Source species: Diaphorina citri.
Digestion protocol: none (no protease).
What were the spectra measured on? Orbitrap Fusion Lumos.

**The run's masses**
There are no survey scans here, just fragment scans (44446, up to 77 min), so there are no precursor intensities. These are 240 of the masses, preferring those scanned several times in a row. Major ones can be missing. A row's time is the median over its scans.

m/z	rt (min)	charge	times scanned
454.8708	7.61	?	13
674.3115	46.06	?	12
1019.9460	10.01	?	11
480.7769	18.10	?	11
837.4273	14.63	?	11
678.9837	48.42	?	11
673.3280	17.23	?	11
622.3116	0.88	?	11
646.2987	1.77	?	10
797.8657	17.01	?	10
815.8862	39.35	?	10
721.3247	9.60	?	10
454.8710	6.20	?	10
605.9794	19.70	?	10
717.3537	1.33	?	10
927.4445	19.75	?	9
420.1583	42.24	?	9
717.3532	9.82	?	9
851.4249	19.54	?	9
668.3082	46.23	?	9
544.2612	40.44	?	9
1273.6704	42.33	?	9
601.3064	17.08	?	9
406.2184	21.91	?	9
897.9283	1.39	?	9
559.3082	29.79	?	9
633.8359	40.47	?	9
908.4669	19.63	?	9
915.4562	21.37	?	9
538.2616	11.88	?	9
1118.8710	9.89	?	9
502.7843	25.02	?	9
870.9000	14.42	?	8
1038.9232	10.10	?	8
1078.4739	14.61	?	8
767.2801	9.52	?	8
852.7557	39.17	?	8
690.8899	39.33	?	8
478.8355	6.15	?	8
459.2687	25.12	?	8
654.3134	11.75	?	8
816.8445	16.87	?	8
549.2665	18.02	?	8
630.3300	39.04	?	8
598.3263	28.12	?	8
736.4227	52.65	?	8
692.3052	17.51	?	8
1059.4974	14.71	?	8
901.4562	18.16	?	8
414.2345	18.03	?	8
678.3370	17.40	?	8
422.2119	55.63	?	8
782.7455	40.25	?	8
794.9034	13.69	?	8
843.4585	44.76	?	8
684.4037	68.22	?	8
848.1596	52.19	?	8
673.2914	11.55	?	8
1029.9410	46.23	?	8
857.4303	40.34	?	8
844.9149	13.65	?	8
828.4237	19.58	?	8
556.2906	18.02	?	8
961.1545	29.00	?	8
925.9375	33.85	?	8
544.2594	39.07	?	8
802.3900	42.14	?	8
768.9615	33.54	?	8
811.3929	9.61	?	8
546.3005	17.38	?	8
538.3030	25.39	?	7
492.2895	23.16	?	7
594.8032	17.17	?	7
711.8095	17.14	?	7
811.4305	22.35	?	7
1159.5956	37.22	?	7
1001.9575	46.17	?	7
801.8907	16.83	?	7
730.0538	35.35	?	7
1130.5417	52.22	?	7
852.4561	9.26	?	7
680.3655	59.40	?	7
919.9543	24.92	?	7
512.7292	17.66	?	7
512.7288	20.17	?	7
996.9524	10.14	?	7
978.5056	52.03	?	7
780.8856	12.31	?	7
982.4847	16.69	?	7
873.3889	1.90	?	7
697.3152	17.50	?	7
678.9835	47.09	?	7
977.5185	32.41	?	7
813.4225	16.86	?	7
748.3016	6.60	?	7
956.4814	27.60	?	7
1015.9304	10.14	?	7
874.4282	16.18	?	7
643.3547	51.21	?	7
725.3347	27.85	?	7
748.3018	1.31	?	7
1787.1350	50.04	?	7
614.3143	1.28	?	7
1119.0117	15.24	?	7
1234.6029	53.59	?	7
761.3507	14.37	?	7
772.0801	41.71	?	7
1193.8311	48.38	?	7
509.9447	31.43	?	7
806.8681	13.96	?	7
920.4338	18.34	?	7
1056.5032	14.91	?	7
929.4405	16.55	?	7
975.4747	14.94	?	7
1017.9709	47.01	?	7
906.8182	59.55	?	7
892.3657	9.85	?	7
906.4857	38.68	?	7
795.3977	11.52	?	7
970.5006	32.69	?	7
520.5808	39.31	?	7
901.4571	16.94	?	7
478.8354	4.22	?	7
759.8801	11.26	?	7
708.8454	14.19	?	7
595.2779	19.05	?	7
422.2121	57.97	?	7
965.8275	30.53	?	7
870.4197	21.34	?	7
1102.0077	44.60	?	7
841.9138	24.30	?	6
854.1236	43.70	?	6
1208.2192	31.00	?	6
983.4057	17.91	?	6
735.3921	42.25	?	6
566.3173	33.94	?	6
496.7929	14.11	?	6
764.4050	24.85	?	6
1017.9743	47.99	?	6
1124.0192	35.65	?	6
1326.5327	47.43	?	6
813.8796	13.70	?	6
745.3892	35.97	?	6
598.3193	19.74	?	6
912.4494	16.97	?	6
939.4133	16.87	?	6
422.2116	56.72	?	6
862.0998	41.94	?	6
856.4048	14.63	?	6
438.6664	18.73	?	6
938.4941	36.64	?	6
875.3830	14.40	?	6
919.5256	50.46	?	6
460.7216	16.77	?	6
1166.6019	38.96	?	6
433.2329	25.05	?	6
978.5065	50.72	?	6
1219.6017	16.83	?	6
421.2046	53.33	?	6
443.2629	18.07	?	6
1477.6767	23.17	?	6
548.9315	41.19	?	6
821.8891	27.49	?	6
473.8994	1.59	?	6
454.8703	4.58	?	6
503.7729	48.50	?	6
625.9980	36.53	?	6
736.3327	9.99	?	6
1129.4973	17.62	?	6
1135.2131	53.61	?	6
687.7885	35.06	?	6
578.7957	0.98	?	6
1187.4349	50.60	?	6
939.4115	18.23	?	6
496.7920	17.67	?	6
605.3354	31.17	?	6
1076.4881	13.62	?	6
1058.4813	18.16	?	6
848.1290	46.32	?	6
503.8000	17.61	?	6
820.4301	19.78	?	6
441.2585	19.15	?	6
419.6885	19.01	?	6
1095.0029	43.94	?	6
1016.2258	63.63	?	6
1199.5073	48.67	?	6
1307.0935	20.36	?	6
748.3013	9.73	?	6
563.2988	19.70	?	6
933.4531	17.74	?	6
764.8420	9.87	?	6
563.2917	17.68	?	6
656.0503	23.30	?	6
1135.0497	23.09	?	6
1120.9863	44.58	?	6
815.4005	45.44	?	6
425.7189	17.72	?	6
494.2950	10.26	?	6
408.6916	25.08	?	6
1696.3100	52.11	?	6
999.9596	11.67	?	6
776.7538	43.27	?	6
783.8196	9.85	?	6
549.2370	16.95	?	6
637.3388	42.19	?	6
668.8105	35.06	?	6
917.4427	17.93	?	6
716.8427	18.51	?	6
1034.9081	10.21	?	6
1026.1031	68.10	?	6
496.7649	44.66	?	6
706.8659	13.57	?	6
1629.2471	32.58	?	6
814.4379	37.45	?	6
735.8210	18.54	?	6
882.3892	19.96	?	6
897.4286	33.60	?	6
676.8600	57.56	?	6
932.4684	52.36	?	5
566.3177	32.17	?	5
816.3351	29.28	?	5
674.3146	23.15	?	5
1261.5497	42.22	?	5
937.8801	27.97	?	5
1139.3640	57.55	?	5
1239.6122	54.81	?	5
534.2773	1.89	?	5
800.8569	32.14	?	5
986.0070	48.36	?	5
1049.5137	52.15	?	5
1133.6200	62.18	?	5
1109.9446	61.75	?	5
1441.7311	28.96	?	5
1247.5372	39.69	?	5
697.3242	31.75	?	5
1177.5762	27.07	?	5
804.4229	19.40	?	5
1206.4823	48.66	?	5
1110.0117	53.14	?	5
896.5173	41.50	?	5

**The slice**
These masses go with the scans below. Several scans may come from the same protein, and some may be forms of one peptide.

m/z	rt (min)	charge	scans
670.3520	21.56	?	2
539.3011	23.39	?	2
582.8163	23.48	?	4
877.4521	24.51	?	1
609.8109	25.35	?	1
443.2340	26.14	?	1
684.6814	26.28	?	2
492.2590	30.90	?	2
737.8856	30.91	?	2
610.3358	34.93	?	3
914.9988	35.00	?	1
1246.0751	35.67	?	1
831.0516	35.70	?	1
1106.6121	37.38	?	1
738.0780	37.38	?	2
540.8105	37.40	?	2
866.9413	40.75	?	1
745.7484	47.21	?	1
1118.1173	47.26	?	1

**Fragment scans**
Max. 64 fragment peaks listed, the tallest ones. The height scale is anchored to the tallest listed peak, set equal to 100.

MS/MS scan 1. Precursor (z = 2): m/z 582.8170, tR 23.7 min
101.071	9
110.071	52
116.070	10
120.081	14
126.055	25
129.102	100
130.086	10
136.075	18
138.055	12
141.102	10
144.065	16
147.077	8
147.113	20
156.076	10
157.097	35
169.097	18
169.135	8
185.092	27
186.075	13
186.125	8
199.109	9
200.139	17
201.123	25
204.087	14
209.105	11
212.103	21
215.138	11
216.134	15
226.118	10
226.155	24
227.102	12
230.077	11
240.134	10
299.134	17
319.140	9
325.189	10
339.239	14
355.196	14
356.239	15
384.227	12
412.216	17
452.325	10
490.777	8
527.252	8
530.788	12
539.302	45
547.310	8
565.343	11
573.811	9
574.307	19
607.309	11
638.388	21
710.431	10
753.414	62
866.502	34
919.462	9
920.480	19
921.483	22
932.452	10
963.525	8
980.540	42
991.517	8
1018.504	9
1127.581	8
Assigned peaks: 147.113: y1 +K; 638.388: y5; 753.414: y6 +D; 866.502: y7 +I; 980.540: y8 +N; 490.777: y8(2+); 539.302: y9(2+) +P; 185.092: b2 +SP; 299.134: b3 +N; 412.216: b4 +I; 527.252: b5 +D; 1018.504: b9; 129.102: y1-H2O; 130.086: y1-NH3; 963.525: y8-NH3; 530.788: y9-NH3(2+); 157.097: a2; 384.227: a4; 573.811: p-H2O(2+); 574.307: p-NH3(2+); 325.189: internal-PNI; 136.075: immonium Y
Peptide call: SPNIDYSKIK (firm, 98%)

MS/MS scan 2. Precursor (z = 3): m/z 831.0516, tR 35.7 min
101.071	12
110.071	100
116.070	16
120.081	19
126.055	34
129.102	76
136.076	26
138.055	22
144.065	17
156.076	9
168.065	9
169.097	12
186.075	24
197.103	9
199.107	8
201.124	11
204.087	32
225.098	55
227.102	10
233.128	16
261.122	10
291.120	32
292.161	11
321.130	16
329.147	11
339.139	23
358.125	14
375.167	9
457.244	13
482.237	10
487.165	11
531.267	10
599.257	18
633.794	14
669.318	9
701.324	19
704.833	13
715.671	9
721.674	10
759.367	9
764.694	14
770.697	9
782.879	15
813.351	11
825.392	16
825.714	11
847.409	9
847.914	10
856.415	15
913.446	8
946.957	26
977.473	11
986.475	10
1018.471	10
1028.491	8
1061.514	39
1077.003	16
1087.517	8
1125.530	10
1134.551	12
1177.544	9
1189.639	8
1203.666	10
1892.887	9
Assigned peaks: 329.147: y2 +FY; 457.244: y3 +K; 1892.887: y14; 946.957: y14(2+); 1028.491: y15(2+) +Y; 1077.003: y16(2+) +P; 1177.544: y18(2+) +SN; 225.098: b2 +HS; 339.139: b3 +N; 599.257: b5 +PY; 1125.530: y17-NH3(2+); 321.130: b3-H2O; 197.103: a2; 375.167: internal-NPY; 101.071: immonium Q; 110.071: immonium H; 120.081: immonium F; 136.076: immonium Y
Peptide call: HSNPYPWEEFRDGKQYKFY (good, 90%)

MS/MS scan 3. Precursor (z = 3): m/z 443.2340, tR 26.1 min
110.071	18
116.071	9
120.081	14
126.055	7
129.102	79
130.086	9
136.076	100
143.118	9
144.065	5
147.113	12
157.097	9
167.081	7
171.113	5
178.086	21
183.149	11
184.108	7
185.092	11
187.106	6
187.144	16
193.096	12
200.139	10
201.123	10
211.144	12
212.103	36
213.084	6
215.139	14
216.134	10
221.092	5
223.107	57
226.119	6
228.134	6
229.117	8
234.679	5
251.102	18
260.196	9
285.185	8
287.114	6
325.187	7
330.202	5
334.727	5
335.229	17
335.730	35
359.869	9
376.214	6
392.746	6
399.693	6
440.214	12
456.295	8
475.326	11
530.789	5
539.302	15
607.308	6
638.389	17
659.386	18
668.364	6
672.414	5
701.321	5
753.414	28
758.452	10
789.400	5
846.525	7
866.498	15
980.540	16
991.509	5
Compared with scan 1, this peptide measures about 163.06 Da heavier. Shared peaks include that scan's y1, y5, y6, y7, y8 and y9(2+).
Assigned peaks: 147.113: y1 +K; 260.196: y2 +I; 475.326: y4 +SK; 638.389: y5 +Y; 753.414: y6 +D; 866.498: y7 +I; 980.540: y8 +N; 539.302: y9(2+) +P; 359.869: y9(3+); 251.102: b2 +YS; 129.102: y1-H2O; 130.086: y1-NH3; 530.789: y9-NH3(2+); 223.107: a2; 325.187: internal-PNI; 440.214: internal-PNID; 136.076: immonium Y
Peptide call: YSPNIDYSKIK (firm, 99%)

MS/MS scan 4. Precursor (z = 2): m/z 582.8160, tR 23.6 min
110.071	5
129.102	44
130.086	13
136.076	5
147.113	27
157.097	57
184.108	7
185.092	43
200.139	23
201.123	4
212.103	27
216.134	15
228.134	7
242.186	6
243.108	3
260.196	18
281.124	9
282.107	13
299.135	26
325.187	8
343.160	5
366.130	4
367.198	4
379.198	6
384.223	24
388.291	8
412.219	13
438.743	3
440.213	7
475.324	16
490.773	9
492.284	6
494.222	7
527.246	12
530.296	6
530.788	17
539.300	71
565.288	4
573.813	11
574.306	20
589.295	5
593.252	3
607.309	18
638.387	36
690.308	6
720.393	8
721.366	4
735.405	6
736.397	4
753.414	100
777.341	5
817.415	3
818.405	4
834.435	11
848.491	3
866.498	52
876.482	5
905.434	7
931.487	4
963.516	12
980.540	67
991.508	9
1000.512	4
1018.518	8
The same precursor as scan 1 and at about the same time. The peaks in common include that scan's b9, y1, y5, y6, y7, y8, y8(2+) and y9(2+).
Assigned peaks: 147.113: y1 +K; 260.196: y2 +I; 388.291: y3 +K; 475.324: y4 +S; 638.387: y5 +Y; 753.414: y6 +D; 866.498: y7 +I; 980.540: y8 +N; 490.773: y8(2+); 539.300: y9(2+) +P; 185.092: b2 +SP; 299.135: b3 +N; 412.219: b4 +I; 527.246: b5 +D; 690.308: b6 +Y; 777.341: b7 +S; 905.434: b8 +K; 1018.518: b9 +I; 129.102: y1-H2O; 130.086: y1-NH3; 242.186: y2-H2O; 735.405: y6-H2O; 848.491: y7-H2O; 963.516: y8-NH3; 530.296: y9-H2O(2+); 530.788: y9-NH3(2+); 281.124: b3-H2O; 282.107: b3-NH3; 1000.512: b9-H2O; 157.097: a2; 384.223: a4; 573.813: p-H2O(2+); 574.306: p-NH3(2+); 184.108: internal-PN-CO; 200.139: internal-NI-CO; 212.103: internal-PN; 216.134: internal-SK; 228.134: internal-NI; 325.187: internal-PNI; 343.160: internal-NID; 366.130: internal-DYS; 379.198: internal-YSK; 440.213: internal-PNID; 492.284: internal-YSKI; 494.222: internal-DYSK; 136.076: immonium Y
Peptide call: SPNIDYSKIK (firm, 99%)

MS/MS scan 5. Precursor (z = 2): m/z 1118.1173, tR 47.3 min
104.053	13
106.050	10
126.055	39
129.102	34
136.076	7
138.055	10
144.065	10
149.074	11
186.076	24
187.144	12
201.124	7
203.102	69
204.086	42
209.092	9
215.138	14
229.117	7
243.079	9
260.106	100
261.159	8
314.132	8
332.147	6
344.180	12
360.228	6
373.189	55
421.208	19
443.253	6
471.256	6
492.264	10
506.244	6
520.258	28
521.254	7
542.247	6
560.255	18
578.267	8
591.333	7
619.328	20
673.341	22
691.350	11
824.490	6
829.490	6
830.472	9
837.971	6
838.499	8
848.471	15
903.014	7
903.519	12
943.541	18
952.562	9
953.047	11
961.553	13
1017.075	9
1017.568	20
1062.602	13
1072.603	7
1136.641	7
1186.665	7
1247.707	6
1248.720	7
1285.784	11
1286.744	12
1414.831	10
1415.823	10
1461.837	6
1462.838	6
Assigned peaks: 106.050: y1 +S; 203.102: y2 +P; 332.147: y3 +E; 560.255: y5 +EV; 673.341: y6 +L; 260.106: b2 +MQ; 373.189: b3 +I; 520.258: b4 +F; 619.328: b5 +V; 848.471: b7 +KT; 961.553: b8 +L; 1062.602: b9 +T; 1247.707: b11 +GK; 1461.837: b13 +TI; 838.499: b15(2+) +TL; 903.014: b16(2+) +E; 1017.075: b18(2+) +VE; 314.132: y3-H2O; 542.247: y5-H2O; 243.079: b2-NH3; 943.541: b8-H2O; 829.490: b15-H2O(2+); 492.264: a4; 591.333: a5; 187.144: internal-TL-CO; 201.124: internal-EV-CO; 215.138: internal-TL; 229.117: internal-EV; 261.159: internal-IF; 344.180: internal-TLE; 360.228: internal-IFV; 443.253: internal-TLEV; 104.053: immonium M; 903.519: b16(2+) isotope; 1017.568: b18(2+) isotope; 1248.720: b11 isotope; 1462.838: b13 isotope
Peptide call: MQIFVKTLTGKTITLEVEPS (firm, 99%)

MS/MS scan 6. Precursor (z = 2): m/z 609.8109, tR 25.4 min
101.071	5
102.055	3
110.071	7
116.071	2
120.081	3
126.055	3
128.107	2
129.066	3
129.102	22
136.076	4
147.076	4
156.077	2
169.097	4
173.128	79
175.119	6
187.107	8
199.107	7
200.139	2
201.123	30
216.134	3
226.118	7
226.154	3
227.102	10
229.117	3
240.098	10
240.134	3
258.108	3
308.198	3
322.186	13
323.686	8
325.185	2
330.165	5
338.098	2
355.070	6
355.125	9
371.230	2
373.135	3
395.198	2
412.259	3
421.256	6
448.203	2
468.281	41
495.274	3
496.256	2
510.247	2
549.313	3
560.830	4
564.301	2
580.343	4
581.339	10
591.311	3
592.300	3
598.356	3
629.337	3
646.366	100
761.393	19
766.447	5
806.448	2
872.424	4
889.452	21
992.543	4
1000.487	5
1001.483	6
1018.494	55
Assigned peaks: 175.119: y1 +R; 322.186: y2 +F; 421.256: y3 +V; 549.313: y4 +Q; 646.366: y5 +P; 323.686: y5(2+); 761.393: y6 +D; 889.452: y7 +Q; 1018.494: y8 +E; 201.123: b2 +TV; 330.165: b3 +E; 629.337: y5-NH3; 872.424: y7-NH3; 1000.487: y8-H2O; 173.128: a2; 226.118: internal-PQ; 229.117: internal-VE; 240.098: internal-EQ-H2O; 258.108: internal-EQ; 325.185: internal-PQV; 355.125: internal-EQD-H2O; 373.135: internal-EQD; 101.071: immonium Q; 102.055: immonium E; 120.081: immonium F; 1001.483: y8-H2O isotope
Peptide call: TVEQDPQVFR (firm, 99%)

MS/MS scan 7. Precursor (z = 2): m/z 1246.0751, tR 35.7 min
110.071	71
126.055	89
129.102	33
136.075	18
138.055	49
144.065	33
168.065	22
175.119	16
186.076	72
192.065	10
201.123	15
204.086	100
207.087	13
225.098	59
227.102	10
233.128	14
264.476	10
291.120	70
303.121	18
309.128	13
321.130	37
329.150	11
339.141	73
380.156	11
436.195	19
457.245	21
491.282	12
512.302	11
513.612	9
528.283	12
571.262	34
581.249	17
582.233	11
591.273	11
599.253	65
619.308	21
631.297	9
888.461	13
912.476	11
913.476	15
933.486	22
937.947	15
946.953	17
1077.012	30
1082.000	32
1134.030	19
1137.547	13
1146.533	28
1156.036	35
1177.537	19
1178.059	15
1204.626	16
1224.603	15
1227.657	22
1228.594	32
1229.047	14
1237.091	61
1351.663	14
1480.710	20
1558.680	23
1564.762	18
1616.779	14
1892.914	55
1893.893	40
Same neutral mass as scan 2, in a different charge state and at about the same time. The peaks in common include scan 2's b3, b5, y2, y3, y14, y14(2+), y16(2+) and y18(2+).
Assigned peaks: 329.150: y2 +FY; 457.245: y3 +K; 933.486: y7; 1204.626: y9 +RD; 1351.663: y10 +F; 1480.710: y11 +E; 1892.914: y14 +PWE; 946.953: y14(2+); 1077.012: y16(2+) +PY; 1134.030: y17(2+) +N; 1177.537: y18(2+) +S; 225.098: b2 +HS; 339.141: b3 +N; 436.195: b4 +P; 599.253: b5 +Y; 1558.680: b12; 1082.000: b17(2+); 937.947: y14-H2O(2+); 207.087: b2-H2O; 321.130: b3-H2O; 581.249: b5-H2O; 582.233: b5-NH3; 1146.533: b18-H2O(2+); 571.262: a5; 1237.091: p-H2O(2+); 110.071: immonium H; 136.075: immonium Y
Peptide call: HSNPYPWEEFRDGKQYKFY (firm, 99%)

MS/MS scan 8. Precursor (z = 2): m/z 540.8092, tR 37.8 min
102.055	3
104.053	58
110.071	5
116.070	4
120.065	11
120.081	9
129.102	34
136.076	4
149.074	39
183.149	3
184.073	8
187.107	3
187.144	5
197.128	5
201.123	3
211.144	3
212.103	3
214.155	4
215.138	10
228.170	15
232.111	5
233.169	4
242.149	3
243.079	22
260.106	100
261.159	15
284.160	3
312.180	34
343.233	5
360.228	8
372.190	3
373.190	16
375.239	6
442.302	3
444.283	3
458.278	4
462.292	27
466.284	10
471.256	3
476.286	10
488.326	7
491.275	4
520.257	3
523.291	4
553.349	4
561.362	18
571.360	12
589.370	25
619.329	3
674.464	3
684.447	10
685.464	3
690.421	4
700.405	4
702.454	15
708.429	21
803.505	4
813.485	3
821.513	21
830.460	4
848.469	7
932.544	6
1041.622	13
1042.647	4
Relative to scan 5, this peptide measures about 1154.62 Da lighter. Shared peaks include that scan's b2, b3, b4, b5 and b7.
Assigned peaks: 120.065: y1 +T; 462.292: y4 +KTL; 561.362: y5 +V; 708.429: y6 +F; 821.513: y7 +I; 260.106: b2 +MQ; 373.190: b3 +I; 520.257: b4 +F; 619.329: b5 +V; 848.469: b7 +KT; 102.055: y1-H2O; 215.138: y2-H2O; 444.283: y4-H2O; 690.421: y6-H2O; 803.505: y7-H2O; 932.544: y8-NH3; 466.284: y8-H2O(2+); 243.079: b2-NH3; 830.460: b7-H2O; 232.111: a2; 214.155: internal-QI-CO; 228.170: internal-VK; 242.149: internal-QI; 261.159: internal-IF; 343.233: internal-KTL; 360.228: internal-IFV; 375.239: internal-FVK; 442.302: internal-VKTL; 476.286: internal-FVKT; 488.326: internal-IFVK; 104.053: immonium M; 120.081: immonium F
Peptide call: MQIFVKTLT (firm, 99%)

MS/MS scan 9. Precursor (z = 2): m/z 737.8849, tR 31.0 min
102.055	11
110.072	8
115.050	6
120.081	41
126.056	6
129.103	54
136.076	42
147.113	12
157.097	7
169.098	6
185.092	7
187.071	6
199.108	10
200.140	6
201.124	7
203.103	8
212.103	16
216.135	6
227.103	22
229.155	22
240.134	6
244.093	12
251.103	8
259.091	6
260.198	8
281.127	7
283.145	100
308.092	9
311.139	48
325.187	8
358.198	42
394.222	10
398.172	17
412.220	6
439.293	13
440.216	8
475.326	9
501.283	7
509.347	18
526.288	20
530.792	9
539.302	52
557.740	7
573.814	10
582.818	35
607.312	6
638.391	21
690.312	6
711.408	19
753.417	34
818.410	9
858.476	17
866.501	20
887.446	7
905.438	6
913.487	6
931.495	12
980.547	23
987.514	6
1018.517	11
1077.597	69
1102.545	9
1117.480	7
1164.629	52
Compared with scan 3, the neutral mass is about 147.08 Da heavier. The peaks in common include that scan's y1, y2, y4, y5, y6, y7, y8 and y9(2+). Shifted by that mass: that scan's b2 to 398.172 (b3 here).
Assigned peaks: 147.113: y1 +K; 260.198: y2 +I; 475.326: y4 +SK; 638.391: y5 +Y; 753.417: y6 +D; 866.501: y7 +I; 980.547: y8 +N; 1077.597: y9 +P; 539.302: y9(2+); 1164.629: y10 +S; 582.818: y10(2+); 311.139: b2 +FY; 398.172: b3 +S; 129.103: y1-H2O; 530.792: y9-NH3(2+); 573.814: y10-H2O(2+); 283.145: a2; 157.097: internal-SP-CO; 185.092: internal-SP; 212.103: internal-PN; 216.135: internal-SK; 251.103: internal-YS; 325.187: internal-PNI; 412.220: internal-SPNI; 440.216: internal-PNID; 690.312: internal-PNIDYS; 120.081: immonium F; 136.076: immonium Y
Peptide call: FYSPNIDYSKIK (firm, 99%)

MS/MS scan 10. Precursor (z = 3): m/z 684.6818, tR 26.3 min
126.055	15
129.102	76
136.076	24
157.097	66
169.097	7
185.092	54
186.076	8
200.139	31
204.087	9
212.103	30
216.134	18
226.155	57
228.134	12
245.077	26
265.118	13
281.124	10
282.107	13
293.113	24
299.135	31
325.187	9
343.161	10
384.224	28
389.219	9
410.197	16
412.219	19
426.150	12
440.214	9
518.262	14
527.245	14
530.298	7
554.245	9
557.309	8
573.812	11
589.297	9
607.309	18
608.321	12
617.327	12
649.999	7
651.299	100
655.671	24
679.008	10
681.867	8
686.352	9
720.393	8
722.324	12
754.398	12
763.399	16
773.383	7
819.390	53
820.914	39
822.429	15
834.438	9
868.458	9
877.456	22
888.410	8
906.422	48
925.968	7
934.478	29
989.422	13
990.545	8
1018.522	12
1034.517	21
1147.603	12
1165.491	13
Compared with scan 1, the neutral mass is about 887.40 Da heavier. Recurring here: scan 1's b2, b3, b4, b5 and b9. Moved by the same mass, divided by the ion's charge: that scan's y1 to 1034.517 (y9 here), y8(2+) to 934.478 (y16(2+) here).
Assigned peaks: 426.150: y3 +YED; 554.245: y4 +K; 651.299: y5 +P; 819.390: y7 +PA; 410.197: y7(2+); 906.422: y8 +S; 1034.517: y9 +K; 1147.603: y10 +I; 681.867: y12(2+) +SK; 763.399: y13(2+) +Y; 820.914: y14(2+) +D; 877.456: y15(2+) +I; 934.478: y16(2+) +N; 655.671: y17(3+) +P; 185.092: b2 +SP; 299.135: b3 +N; 412.219: b4 +I; 527.245: b5 +D; 1018.522: b9; 573.812: b10(2+) +K; 617.327: b11(2+) +S; 245.077: y2-H2O; 754.398: y13-H2O(2+); 925.968: y16-NH3(2+); 281.124: b3-H2O; 282.107: b3-NH3; 888.410: b8-NH3; 608.321: b11-H2O(2+); 157.097: a2; 384.224: a4; 679.008: p-NH3(3+); 169.097: internal-PA; 200.139: internal-NI-CO; 212.103: internal-PN; 216.134: internal-SK; 226.155: internal-PK; 228.134: internal-NI; 265.118: internal-YE-CO; 293.113: internal-YE; 325.187: internal-PNI; 343.161: internal-NID; 389.219: internal-PKY; 440.214: internal-PNID; 518.262: internal-PKYE; 557.309: internal-PAPKY; 686.352: internal-PAPKYE; 136.076: immonium Y
Peptide call: SPNIDYSKIKSPAPKYED (firm, 99%)

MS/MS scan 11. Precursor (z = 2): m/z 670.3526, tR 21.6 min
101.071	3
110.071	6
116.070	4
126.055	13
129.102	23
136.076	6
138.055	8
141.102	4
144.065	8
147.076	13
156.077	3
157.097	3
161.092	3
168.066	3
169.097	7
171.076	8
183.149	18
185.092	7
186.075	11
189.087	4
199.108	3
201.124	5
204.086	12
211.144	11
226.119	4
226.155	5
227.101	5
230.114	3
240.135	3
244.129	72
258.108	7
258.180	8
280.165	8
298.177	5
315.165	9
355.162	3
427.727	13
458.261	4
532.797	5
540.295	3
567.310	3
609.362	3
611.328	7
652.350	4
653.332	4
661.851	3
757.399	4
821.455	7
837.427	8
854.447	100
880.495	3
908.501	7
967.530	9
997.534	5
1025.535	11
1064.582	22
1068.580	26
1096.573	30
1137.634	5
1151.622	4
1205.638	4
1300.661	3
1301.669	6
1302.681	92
Assigned peaks: 147.076: y1 +Q; 244.129: y2 +P; 315.165: y3 +A; 757.399: y7; 854.447: y8 +P; 427.727: y8(2+); 967.530: y9 +L; 1064.582: y10 +P; 532.797: y10(2+); 1151.622: y11 +S; 189.087: b2 +TS; 1025.535: b10; 1096.573: b11 +A; 226.119: y2-H2O; 227.101: y2-NH3; 653.332: y6-NH3; 837.427: y8-NH3; 567.310: y11-H2O(2+); 171.076: b2-H2O; 258.108: b3-H2O; 355.162: b4-H2O; 161.092: a2; 997.534: a10; 1068.580: a11; 141.102: internal-AP-CO; 157.097: internal-SP-CO; 169.097: internal-AP; 183.149: internal-PL-CO; 185.092: internal-SP; 211.144: internal-PL; 280.165: internal-SPL-H2O; 298.177: internal-SPL; 611.328: internal-PSRAQA; 101.071: immonium Q
Peptide call: TSSPLPSRAQAPQ (firm, 99%)

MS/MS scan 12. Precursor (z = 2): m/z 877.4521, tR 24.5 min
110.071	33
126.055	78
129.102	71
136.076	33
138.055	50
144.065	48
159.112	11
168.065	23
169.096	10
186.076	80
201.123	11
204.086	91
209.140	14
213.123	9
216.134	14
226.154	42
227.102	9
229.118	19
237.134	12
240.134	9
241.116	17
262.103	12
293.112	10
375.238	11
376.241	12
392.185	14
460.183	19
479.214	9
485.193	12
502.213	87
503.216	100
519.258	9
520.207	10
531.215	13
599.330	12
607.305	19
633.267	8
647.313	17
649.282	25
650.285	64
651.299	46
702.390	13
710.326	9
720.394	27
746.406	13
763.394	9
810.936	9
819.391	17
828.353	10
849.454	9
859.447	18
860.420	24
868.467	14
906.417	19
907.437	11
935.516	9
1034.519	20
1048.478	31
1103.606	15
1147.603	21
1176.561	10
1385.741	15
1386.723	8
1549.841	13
Relative to scan 10, the neutral mass is about 298.13 Da lighter. Shared peaks include scan 10's y5, y7, y8, y9, y10 and y13(2+). Moved by the same mass: scan 10's b5 to 229.118 (b2 here), b9 to 720.394 (b6 here).
Assigned peaks: 651.299: y5; 819.391: y7 +PA; 906.417: y8 +S; 1034.519: y9 +K; 1147.603: y10 +I; 763.394: y13(2+) +YSK; 229.118: b2 +ID; 392.185: b3 +Y; 479.214: b4 +S; 607.305: b5 +K; 720.394: b6 +I; 935.516: b8 +KS; 1103.606: b10 +PA; 746.406: b13(2+) +PKY; 810.936: b14(2+) +E; 702.390: b6-H2O; 201.123: a2; 136.076: immonium Y
Peptide call: IDYSKIKSPAPKYED (firm, 99%)

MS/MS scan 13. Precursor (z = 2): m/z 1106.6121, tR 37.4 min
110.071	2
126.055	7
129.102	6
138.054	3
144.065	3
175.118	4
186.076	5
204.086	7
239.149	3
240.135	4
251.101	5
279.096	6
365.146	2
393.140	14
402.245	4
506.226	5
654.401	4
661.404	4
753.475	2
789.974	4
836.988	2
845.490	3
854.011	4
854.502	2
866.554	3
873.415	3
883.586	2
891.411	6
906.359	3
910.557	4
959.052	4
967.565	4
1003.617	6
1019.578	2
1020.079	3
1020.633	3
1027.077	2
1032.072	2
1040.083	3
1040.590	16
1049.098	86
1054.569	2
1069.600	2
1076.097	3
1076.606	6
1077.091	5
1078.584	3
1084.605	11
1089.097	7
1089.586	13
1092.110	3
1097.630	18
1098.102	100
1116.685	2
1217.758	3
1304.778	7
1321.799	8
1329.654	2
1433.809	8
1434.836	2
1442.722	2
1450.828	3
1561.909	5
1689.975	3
Assigned peaks: 402.245: y4; 883.586: y8; 1020.633: y9 +H; 1321.799: y12 +STL; 661.404: y12(2+); 1450.828: y13 +E; 789.974: y14(2+) +K; 854.011: y15(2+) +Q; 910.557: y16(2+) +I; 967.565: y17(2+) +N; 1049.098: y18(2+) +Y; 279.096: b2 +DY; 393.140: b3 +N; 506.226: b4 +I; 891.411: b7 +QKE; 1329.654: b11; 1442.722: b12 +L; 1040.590: b17(2+); 654.401: y6-NH3; 753.475: y7-NH3; 866.554: y8-NH3; 1003.617: y9-NH3; 1116.685: y10-NH3; 1217.758: y11-NH3; 1304.778: y12-NH3; 1433.809: y13-NH3; 1561.909: y14-NH3; 1689.975: y15-NH3; 845.490: y15-NH3(2+); 959.052: y17-NH3(2+); 1040.083: y18-H2O(2+); 873.415: b7-H2O; 1032.072: b17-NH3(2+); 251.101: a2; 365.146: a3; 1097.630: p-H2O(2+); 1098.102: p-NH3(2+); 110.071: immonium H
Peptide call: DYNIQKESTLHLVLRLRGG (firm, 99%)

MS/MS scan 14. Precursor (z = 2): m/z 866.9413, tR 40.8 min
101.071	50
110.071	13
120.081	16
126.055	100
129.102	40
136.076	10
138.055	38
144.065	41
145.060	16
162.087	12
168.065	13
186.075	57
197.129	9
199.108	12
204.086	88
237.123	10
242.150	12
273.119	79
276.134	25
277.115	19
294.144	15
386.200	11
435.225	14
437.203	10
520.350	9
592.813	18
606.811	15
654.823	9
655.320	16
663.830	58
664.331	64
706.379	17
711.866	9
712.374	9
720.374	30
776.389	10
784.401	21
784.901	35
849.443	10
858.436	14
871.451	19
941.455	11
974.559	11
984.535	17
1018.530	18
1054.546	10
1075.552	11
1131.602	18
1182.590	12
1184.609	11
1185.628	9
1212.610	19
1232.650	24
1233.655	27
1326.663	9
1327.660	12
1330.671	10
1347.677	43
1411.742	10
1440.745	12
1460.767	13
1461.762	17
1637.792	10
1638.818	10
Assigned peaks: 294.144: y2 +QF; 871.451: y7; 984.535: y8 +L; 1131.602: y9 +F; 1232.650: y10 +T; 1347.677: y11 +D; 1460.767: y12 +I; 145.060: b2 +SG; 273.119: b3 +Q; 386.200: b4 +I; 1018.530: b9; 1075.552: b10 +G; 1212.610: b11 +H; 606.811: b11(2+); 1326.663: b12 +N; 663.830: b12(2+); 720.374: b13(2+) +L; 784.401: b14(2+) +Q; 276.134: y2-H2O; 277.115: y2-NH3; 654.823: b12-H2O(2+); 655.320: b12-NH3(2+); 711.866: b13-NH3(2+); 1184.609: a11; 101.071: immonium Q; 110.071: immonium H; 120.081: immonium F; 664.331: b12(2+) isotope; 784.901: b14(2+) isotope; 1233.655: y10 isotope; 1327.660: b12 isotope; 1461.762: y12 isotope
Peptide call: SGQIDTFLRGHNLQF (firm, 99%)

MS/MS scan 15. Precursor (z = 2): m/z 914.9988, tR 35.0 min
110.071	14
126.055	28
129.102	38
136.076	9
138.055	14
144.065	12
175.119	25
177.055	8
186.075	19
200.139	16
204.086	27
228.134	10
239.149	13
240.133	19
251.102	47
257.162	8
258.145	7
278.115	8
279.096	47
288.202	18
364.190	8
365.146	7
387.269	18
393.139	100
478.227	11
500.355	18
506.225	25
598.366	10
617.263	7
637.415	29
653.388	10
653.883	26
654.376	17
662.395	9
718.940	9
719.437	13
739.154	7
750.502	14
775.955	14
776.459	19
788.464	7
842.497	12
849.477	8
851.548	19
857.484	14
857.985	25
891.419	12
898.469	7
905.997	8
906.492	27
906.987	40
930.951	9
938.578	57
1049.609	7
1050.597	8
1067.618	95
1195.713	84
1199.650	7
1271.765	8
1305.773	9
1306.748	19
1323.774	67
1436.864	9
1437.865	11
Against scan 13, the neutral mass is about 383.23 Da lighter. The peaks in common include scan 13's b2, b3, b4 and b7. Shifted by that mass, divided by the ion's charge: that scan's y8 to 500.355 (y4 here), y9 to 637.415 (y5 here), y12 to 938.578 (y8 here), y13 to 1067.618 (y9 here), y14(2+) to 598.366 (y10(2+) here).
Assigned peaks: 175.119: y1 +R; 288.202: y2 +L; 387.269: y3 +V; 500.355: y4 +L; 637.415: y5 +H; 750.502: y6 +L; 851.548: y7 +T; 938.578: y8 +S; 1067.618: y9 +E; 1195.713: y10 +K; 598.366: y10(2+); 1323.774: y11 +Q; 662.395: y11(2+); 1436.864: y12 +I; 718.940: y12(2+); 775.955: y13(2+) +N; 857.484: y14(2+) +Y; 279.096: b2 +DY; 393.139: b3 +N; 506.225: b4 +I; 891.419: b7 +QKE; 1049.609: y9-H2O; 1050.597: y9-NH3; 1305.773: y11-H2O; 1306.748: y11-NH3; 653.388: y11-H2O(2+); 653.883: y11-NH3(2+); 617.263: b5-NH3; 251.102: a2; 365.146: a3; 478.227: a4; 905.997: p-H2O(2+); 906.492: p-NH3(2+); 200.139: internal-NI-CO; 228.134: internal-NI; 240.133: internal-KE-H2O; 257.162: internal-QK; 258.145: internal-KE; 278.115: internal-YN; 110.071: immonium H; 136.076: immonium Y; 719.437: y12(2+) isotope; 776.459: y13(2+) isotope; 857.985: y14(2+) isotope; 906.987: p-NH3(2+) isotope; 1437.865: y12 isotope
Peptide call: DYNIQKESTLHLVLR (firm, 99%)

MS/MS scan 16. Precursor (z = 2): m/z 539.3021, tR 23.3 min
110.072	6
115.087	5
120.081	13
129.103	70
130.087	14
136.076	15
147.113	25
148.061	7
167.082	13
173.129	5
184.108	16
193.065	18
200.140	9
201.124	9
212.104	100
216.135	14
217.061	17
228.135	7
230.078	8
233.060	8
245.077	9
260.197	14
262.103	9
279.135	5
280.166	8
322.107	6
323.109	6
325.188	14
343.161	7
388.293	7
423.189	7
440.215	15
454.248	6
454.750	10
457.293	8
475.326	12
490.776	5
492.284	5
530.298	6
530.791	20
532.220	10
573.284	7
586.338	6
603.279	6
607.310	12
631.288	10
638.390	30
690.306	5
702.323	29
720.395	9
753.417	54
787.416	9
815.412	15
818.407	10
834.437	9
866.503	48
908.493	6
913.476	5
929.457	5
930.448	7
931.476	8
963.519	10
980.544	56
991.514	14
Relative to scan 4, the neutral mass is about 87.03 Da lighter. Recurring here: scan 4's y2, y3, y4, y5, y6, y7, y8 and y8(2+). Moved by the same mass: scan 4's b3 to 212.104 (b2 here), b4 to 325.188 (b3 here), b5 to 440.215 (b4 here), b6 to 603.279 (b5 here), b7 to 690.306 (b6 here).
Assigned peaks: 147.113: y1 +K; 260.197: y2 +I; 388.293: y3 +K; 475.326: y4 +S; 638.390: y5 +Y; 753.417: y6 +D; 866.503: y7 +I; 980.544: y8 +N; 490.776: y8(2+); 212.104: b2 +PN; 325.188: b3 +I; 440.215: b4 +D; 603.279: b5 +Y; 690.306: b6 +S; 818.407: b7 +K; 129.103: y1-H2O; 130.087: y1-NH3; 963.519: y8-NH3; 423.189: b4-NH3; 913.476: b8-H2O; 184.108: a2; 530.298: p-H2O(2+); 530.791: p-NH3(2+); 200.140: internal-NI-CO; 216.135: internal-SK; 228.135: internal-NI; 343.161: internal-NID; 492.284: internal-YSKI; 136.076: immonium Y
Peptide call: PNIDYSKIK (firm, 99%)

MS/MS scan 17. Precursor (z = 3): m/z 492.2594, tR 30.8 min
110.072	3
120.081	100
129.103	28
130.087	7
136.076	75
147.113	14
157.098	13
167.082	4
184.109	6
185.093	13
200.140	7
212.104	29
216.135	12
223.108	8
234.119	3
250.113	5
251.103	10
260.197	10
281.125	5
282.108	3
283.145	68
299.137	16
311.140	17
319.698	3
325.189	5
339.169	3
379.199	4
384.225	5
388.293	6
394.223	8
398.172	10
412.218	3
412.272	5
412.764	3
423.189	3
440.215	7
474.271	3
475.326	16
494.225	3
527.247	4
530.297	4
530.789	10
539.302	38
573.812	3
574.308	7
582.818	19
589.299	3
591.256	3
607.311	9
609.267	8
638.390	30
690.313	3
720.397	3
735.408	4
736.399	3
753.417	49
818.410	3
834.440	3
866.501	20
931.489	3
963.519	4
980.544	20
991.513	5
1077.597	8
Same neutral mass as scan 9, at another charge and at about the same time. The peaks in common include that scan's y4, y5, y6, y7, y8, y9, y9(2+) and y10(2+).
Assigned peaks: 147.113: y1 +K; 260.197: y2 +I; 388.293: y3 +K; 475.326: y4 +S; 638.390: y5 +Y; 319.698: y5(2+); 753.417: y6 +D; 866.501: y7 +I; 980.544: y8 +N; 1077.597: y9 +P; 539.302: y9(2+); 582.818: y10(2+) +S; 311.140: b2 +FY; 398.172: b3 +S; 609.267: b5 +PN; 129.103: y1-H2O; 130.087: y1-NH3; 735.408: y6-H2O; 963.519: y8-NH3; 530.297: y9-H2O(2+); 530.789: y9-NH3(2+); 573.812: y10-H2O(2+); 574.308: y10-NH3(2+); 591.256: b5-H2O; 283.145: a2; 157.098: internal-SP-CO; 167.082: internal-SP-H2O; 184.109: internal-PN-CO; 185.093: internal-SP; 212.104: internal-PN; 216.135: internal-SK; 223.108: internal-YS-CO; 251.103: internal-YS; 281.125: internal-SPN-H2O; 299.137: internal-SPN; 325.189: internal-PNI; 379.199: internal-YSK; 412.218: internal-SPNI; 440.215: internal-PNID; 494.225: internal-DYSK; 690.313: internal-PNIDYS; 120.081: immonium F; 136.076: immonium Y
Peptide call: FYSPNIDYSKIK (firm, 99%)

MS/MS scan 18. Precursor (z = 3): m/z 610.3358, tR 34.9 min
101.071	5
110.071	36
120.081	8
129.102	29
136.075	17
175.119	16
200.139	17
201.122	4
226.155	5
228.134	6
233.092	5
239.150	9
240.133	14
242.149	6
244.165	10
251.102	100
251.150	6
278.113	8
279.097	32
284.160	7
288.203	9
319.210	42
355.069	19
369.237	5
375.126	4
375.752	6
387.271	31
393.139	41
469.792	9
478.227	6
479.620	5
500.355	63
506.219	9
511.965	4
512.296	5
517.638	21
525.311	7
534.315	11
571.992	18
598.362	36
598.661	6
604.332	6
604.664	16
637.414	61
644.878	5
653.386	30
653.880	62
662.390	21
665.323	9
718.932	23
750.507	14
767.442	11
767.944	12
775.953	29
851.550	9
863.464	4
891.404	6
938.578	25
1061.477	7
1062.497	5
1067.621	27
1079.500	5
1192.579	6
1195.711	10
Same neutral mass as scan 15, in a different charge state and at about the same time. Recurring here: scan 15's y7, y8, y9, y10, y10(2+), y11(2+), y12(2+) and y13(2+).
Assigned peaks: 175.119: y1 +R; 288.203: y2 +L; 387.271: y3 +V; 500.355: y4 +L; 637.414: y5 +H; 319.210: y5(2+); 375.752: y6(2+) +L; 851.550: y7 +T; 938.578: y8 +S; 469.792: y8(2+); 1067.621: y9 +E; 534.315: y9(2+); 1195.711: y10 +K; 598.362: y10(2+); 662.390: y11(2+) +Q; 718.932: y12(2+) +I; 775.953: y13(2+) +N; 517.638: y13(3+); 571.992: y14(3+) +Y; 279.097: b2 +DY; 393.139: b3 +N; 506.219: b4 +I; 1079.500: b9; 1192.579: b10 +L; 665.323: b11(2+) +H; 525.311: y9-H2O(2+); 653.386: y11-H2O(2+); 653.880: y11-NH3(2+); 767.442: y13-NH3(2+); 375.126: b3-H2O; 251.102: a2; 478.227: a4; 604.332: p-H2O(3+); 604.664: p-NH3(3+); 200.139: internal-NI-CO; 228.134: internal-NI; 242.149: internal-IQ; 251.150: internal-LH; 278.113: internal-YN; 101.071: immonium Q; 110.071: immonium H; 136.075: immonium Y; 767.944: y13-NH3(2+) isotope
Peptide call: DYNIQKESTLHLVLR (firm, 99%)

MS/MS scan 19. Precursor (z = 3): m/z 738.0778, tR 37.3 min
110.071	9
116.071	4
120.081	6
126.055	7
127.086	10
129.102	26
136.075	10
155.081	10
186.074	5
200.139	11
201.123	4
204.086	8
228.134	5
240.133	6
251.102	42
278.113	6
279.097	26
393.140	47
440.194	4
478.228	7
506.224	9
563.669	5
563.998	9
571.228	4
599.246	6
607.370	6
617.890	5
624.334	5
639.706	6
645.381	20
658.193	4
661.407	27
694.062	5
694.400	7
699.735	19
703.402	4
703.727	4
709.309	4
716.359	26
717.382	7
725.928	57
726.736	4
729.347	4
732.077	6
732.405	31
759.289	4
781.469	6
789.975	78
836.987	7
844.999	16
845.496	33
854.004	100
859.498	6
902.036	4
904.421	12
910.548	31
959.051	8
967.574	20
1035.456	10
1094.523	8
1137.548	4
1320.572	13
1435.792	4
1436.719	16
The same neutral mass as scan 13, in a different charge state and at about the same time. The peaks in common include that scan's b2, b3, b4, y12(2+), y14(2+), y15(2+), y16(2+) and y17(2+).
Assigned peaks: 617.890: y11(2+); 661.407: y12(2+) +S; 725.928: y13(2+) +E; 789.975: y14(2+) +K; 854.004: y15(2+) +Q; 910.548: y16(2+) +I; 607.370: y16(3+); 967.574: y17(2+) +N; 645.381: y17(3+); 699.735: y18(3+) +Y; 279.097: b2 +DY; 393.140: b3 +N; 506.224: b4 +I; 781.469: y14-NH3(2+); 844.999: y15-H2O(2+); 845.496: y15-NH3(2+); 902.036: y16-NH3(2+); 959.051: y17-NH3(2+); 251.102: a2; 478.228: a4; 732.077: p-H2O(3+); 732.405: p-NH3(3+); 200.139: internal-NI-CO; 228.134: internal-NI; 278.113: internal-YN; 110.071: immonium H; 136.075: immonium Y
Peptide call: DYNIQKESTLHLVLRLRGG (good, 90%)

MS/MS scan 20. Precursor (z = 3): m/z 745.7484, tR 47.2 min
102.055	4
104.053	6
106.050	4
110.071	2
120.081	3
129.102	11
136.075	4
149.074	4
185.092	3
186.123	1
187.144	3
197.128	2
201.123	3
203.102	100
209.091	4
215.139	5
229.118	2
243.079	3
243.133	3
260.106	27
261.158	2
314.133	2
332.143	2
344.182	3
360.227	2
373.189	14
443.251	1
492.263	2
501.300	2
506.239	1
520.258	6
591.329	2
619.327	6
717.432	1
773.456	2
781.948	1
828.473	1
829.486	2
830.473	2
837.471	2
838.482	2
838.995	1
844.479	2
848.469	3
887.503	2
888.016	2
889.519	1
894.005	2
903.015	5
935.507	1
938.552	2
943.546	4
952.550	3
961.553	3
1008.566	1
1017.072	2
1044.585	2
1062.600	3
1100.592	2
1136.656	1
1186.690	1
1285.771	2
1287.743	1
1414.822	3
The same neutral mass as scan 5, in a different charge state and at about the same time. Recurring here: scan 5's b7, b8, b9, b16(2+), b18(2+), y1, y2 and y3.
Assigned peaks: 106.050: y1 +S; 203.102: y2 +P; 332.143: y3 +E; 260.106: b2 +MQ; 373.189: b3 +I; 520.258: b4 +F; 619.327: b5 +V; 848.469: b7 +KT; 961.553: b8 +L; 1062.600: b9 +T; 781.948: b14(2+); 903.015: b16(2+) +LE; 952.550: b17(2+) +V; 1017.072: b18(2+) +E; 185.092: y2-H2O; 314.133: y3-H2O; 243.079: b2-NH3; 943.546: b8-H2O; 1044.585: b9-H2O; 829.486: b15-H2O(2+); 894.005: b16-H2O(2+); 1008.566: b18-NH3(2+); 492.263: a4; 591.329: a5; 186.123: internal-GK; 187.144: internal-TL-CO; 197.128: internal-TL-H2O; 201.123: internal-EV-CO; 215.139: internal-TL; 229.118: internal-EV; 243.133: internal-LE; 261.158: internal-IF; 344.182: internal-TLE; 360.227: internal-IFV; 443.251: internal-TLEV; 102.055: immonium E; 104.053: immonium M; 120.081: immonium F
Peptide call: MQIFVKTLTGKTITLEVEPS (firm, 99%)

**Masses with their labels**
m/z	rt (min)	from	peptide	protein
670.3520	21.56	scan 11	TSSPLPSRAQAPQ	Extensin-like isoform X1 (A0A3Q0J3G4)
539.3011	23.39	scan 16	PNIDYSKIK	Putative mitochondrial NADH dehydrogenase (Ubiquinone) 1 alpha subcomplex (Q0PXZ1)
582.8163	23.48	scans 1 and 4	SPNIDYSKIK	Putative mitochondrial NADH dehydrogenase (Ubiquinone) 1 alpha subcomplex (Q0PXZ1)
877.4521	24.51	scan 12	IDYSKIKSPAPKYED	Putative mitochondrial NADH dehydrogenase (Ubiquinone) 1 alpha subcomplex (Q0PXZ1)
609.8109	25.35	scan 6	TVEQDPQVFR	Extensin-like isoform X1 (A0A3Q0J3G4)
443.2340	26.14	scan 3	YSPNIDYSKIK	Putative mitochondrial NADH dehydrogenase (Ubiquinone) 1 alpha subcomplex (Q0PXZ1)
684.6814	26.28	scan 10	SPNIDYSKIKSPAPKYED	Putative mitochondrial NADH dehydrogenase (Ubiquinone) 1 alpha subcomplex (Q0PXZ1)
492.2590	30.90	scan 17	FYSPNIDYSKIK	Putative mitochondrial NADH dehydrogenase (Ubiquinone) 1 alpha subcomplex (Q0PXZ1)
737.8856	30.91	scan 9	FYSPNIDYSKIK	Putative mitochondrial NADH dehydrogenase (Ubiquinone) 1 alpha subcomplex (Q0PXZ1)
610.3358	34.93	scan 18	DYNIQKESTLHLVLR	Polyubiquitin-B isoform X1 (A0A1S4EHZ1)
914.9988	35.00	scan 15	DYNIQKESTLHLVLR	Polyubiquitin-B isoform X1 (A0A1S4EHZ1)
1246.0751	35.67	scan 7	HSNPYPWEEFRDGKQYKFY	Putative mitochondrial NADH dehydrogenase (Ubiquinone) 1 alpha subcomplex (Q0PXZ1)
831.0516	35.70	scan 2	HSNPYPWEEFRDGKQYKFY	Putative mitochondrial NADH dehydrogenase (Ubiquinone) 1 alpha subcomplex (Q0PXZ1)
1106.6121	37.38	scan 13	DYNIQKESTLHLVLRLRGG	Polyubiquitin-B isoform X1 (A0A1S4EHZ1)
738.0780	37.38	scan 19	DYNIQKESTLHLVLRLRGG	Polyubiquitin-B isoform X1 (A0A1S4EHZ1)
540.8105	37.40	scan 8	MQIFVKTLT	Polyubiquitin-B isoform X1 (A0A1S4EHZ1)
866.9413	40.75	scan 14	SGQIDTFLRGHNLQF	Extensin-like isoform X1 (A0A3Q0J3G4)
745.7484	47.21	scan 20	MQIFVKTLTGKTITLEVEPS	Polyubiquitin-B isoform X1 (A0A1S4EHZ1)
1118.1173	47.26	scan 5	MQIFVKTLTGKTITLEVEPS	Polyubiquitin-B isoform X1 (A0A1S4EHZ1)

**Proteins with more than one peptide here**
- Scans 1, 2, 3, 4, 7, 9, 10, 12, 16 and 17: 7 peptides of Putative mitochondrial NADH dehydrogenase (Ubiquinone) 1 alpha subcomplex (Q0PXZ1). These scans cover residues 48-84 of its 84 residues.
- Scans 5, 8, 13, 15, 18, 19 and 20: 4 peptides of Polyubiquitin-B isoform X1 (LOC103514696, A0A1S4EHZ1). These scans cover residues 1-20 and 58-76 of its 381 residues.
- Scans 6, 11 and 14: 3 peptides of Extensin-like isoform X1 (LOC103514102, A0A3Q0J3G4). These scans cover residues 240-249, 284-296 and 527-541 of its 541 residues.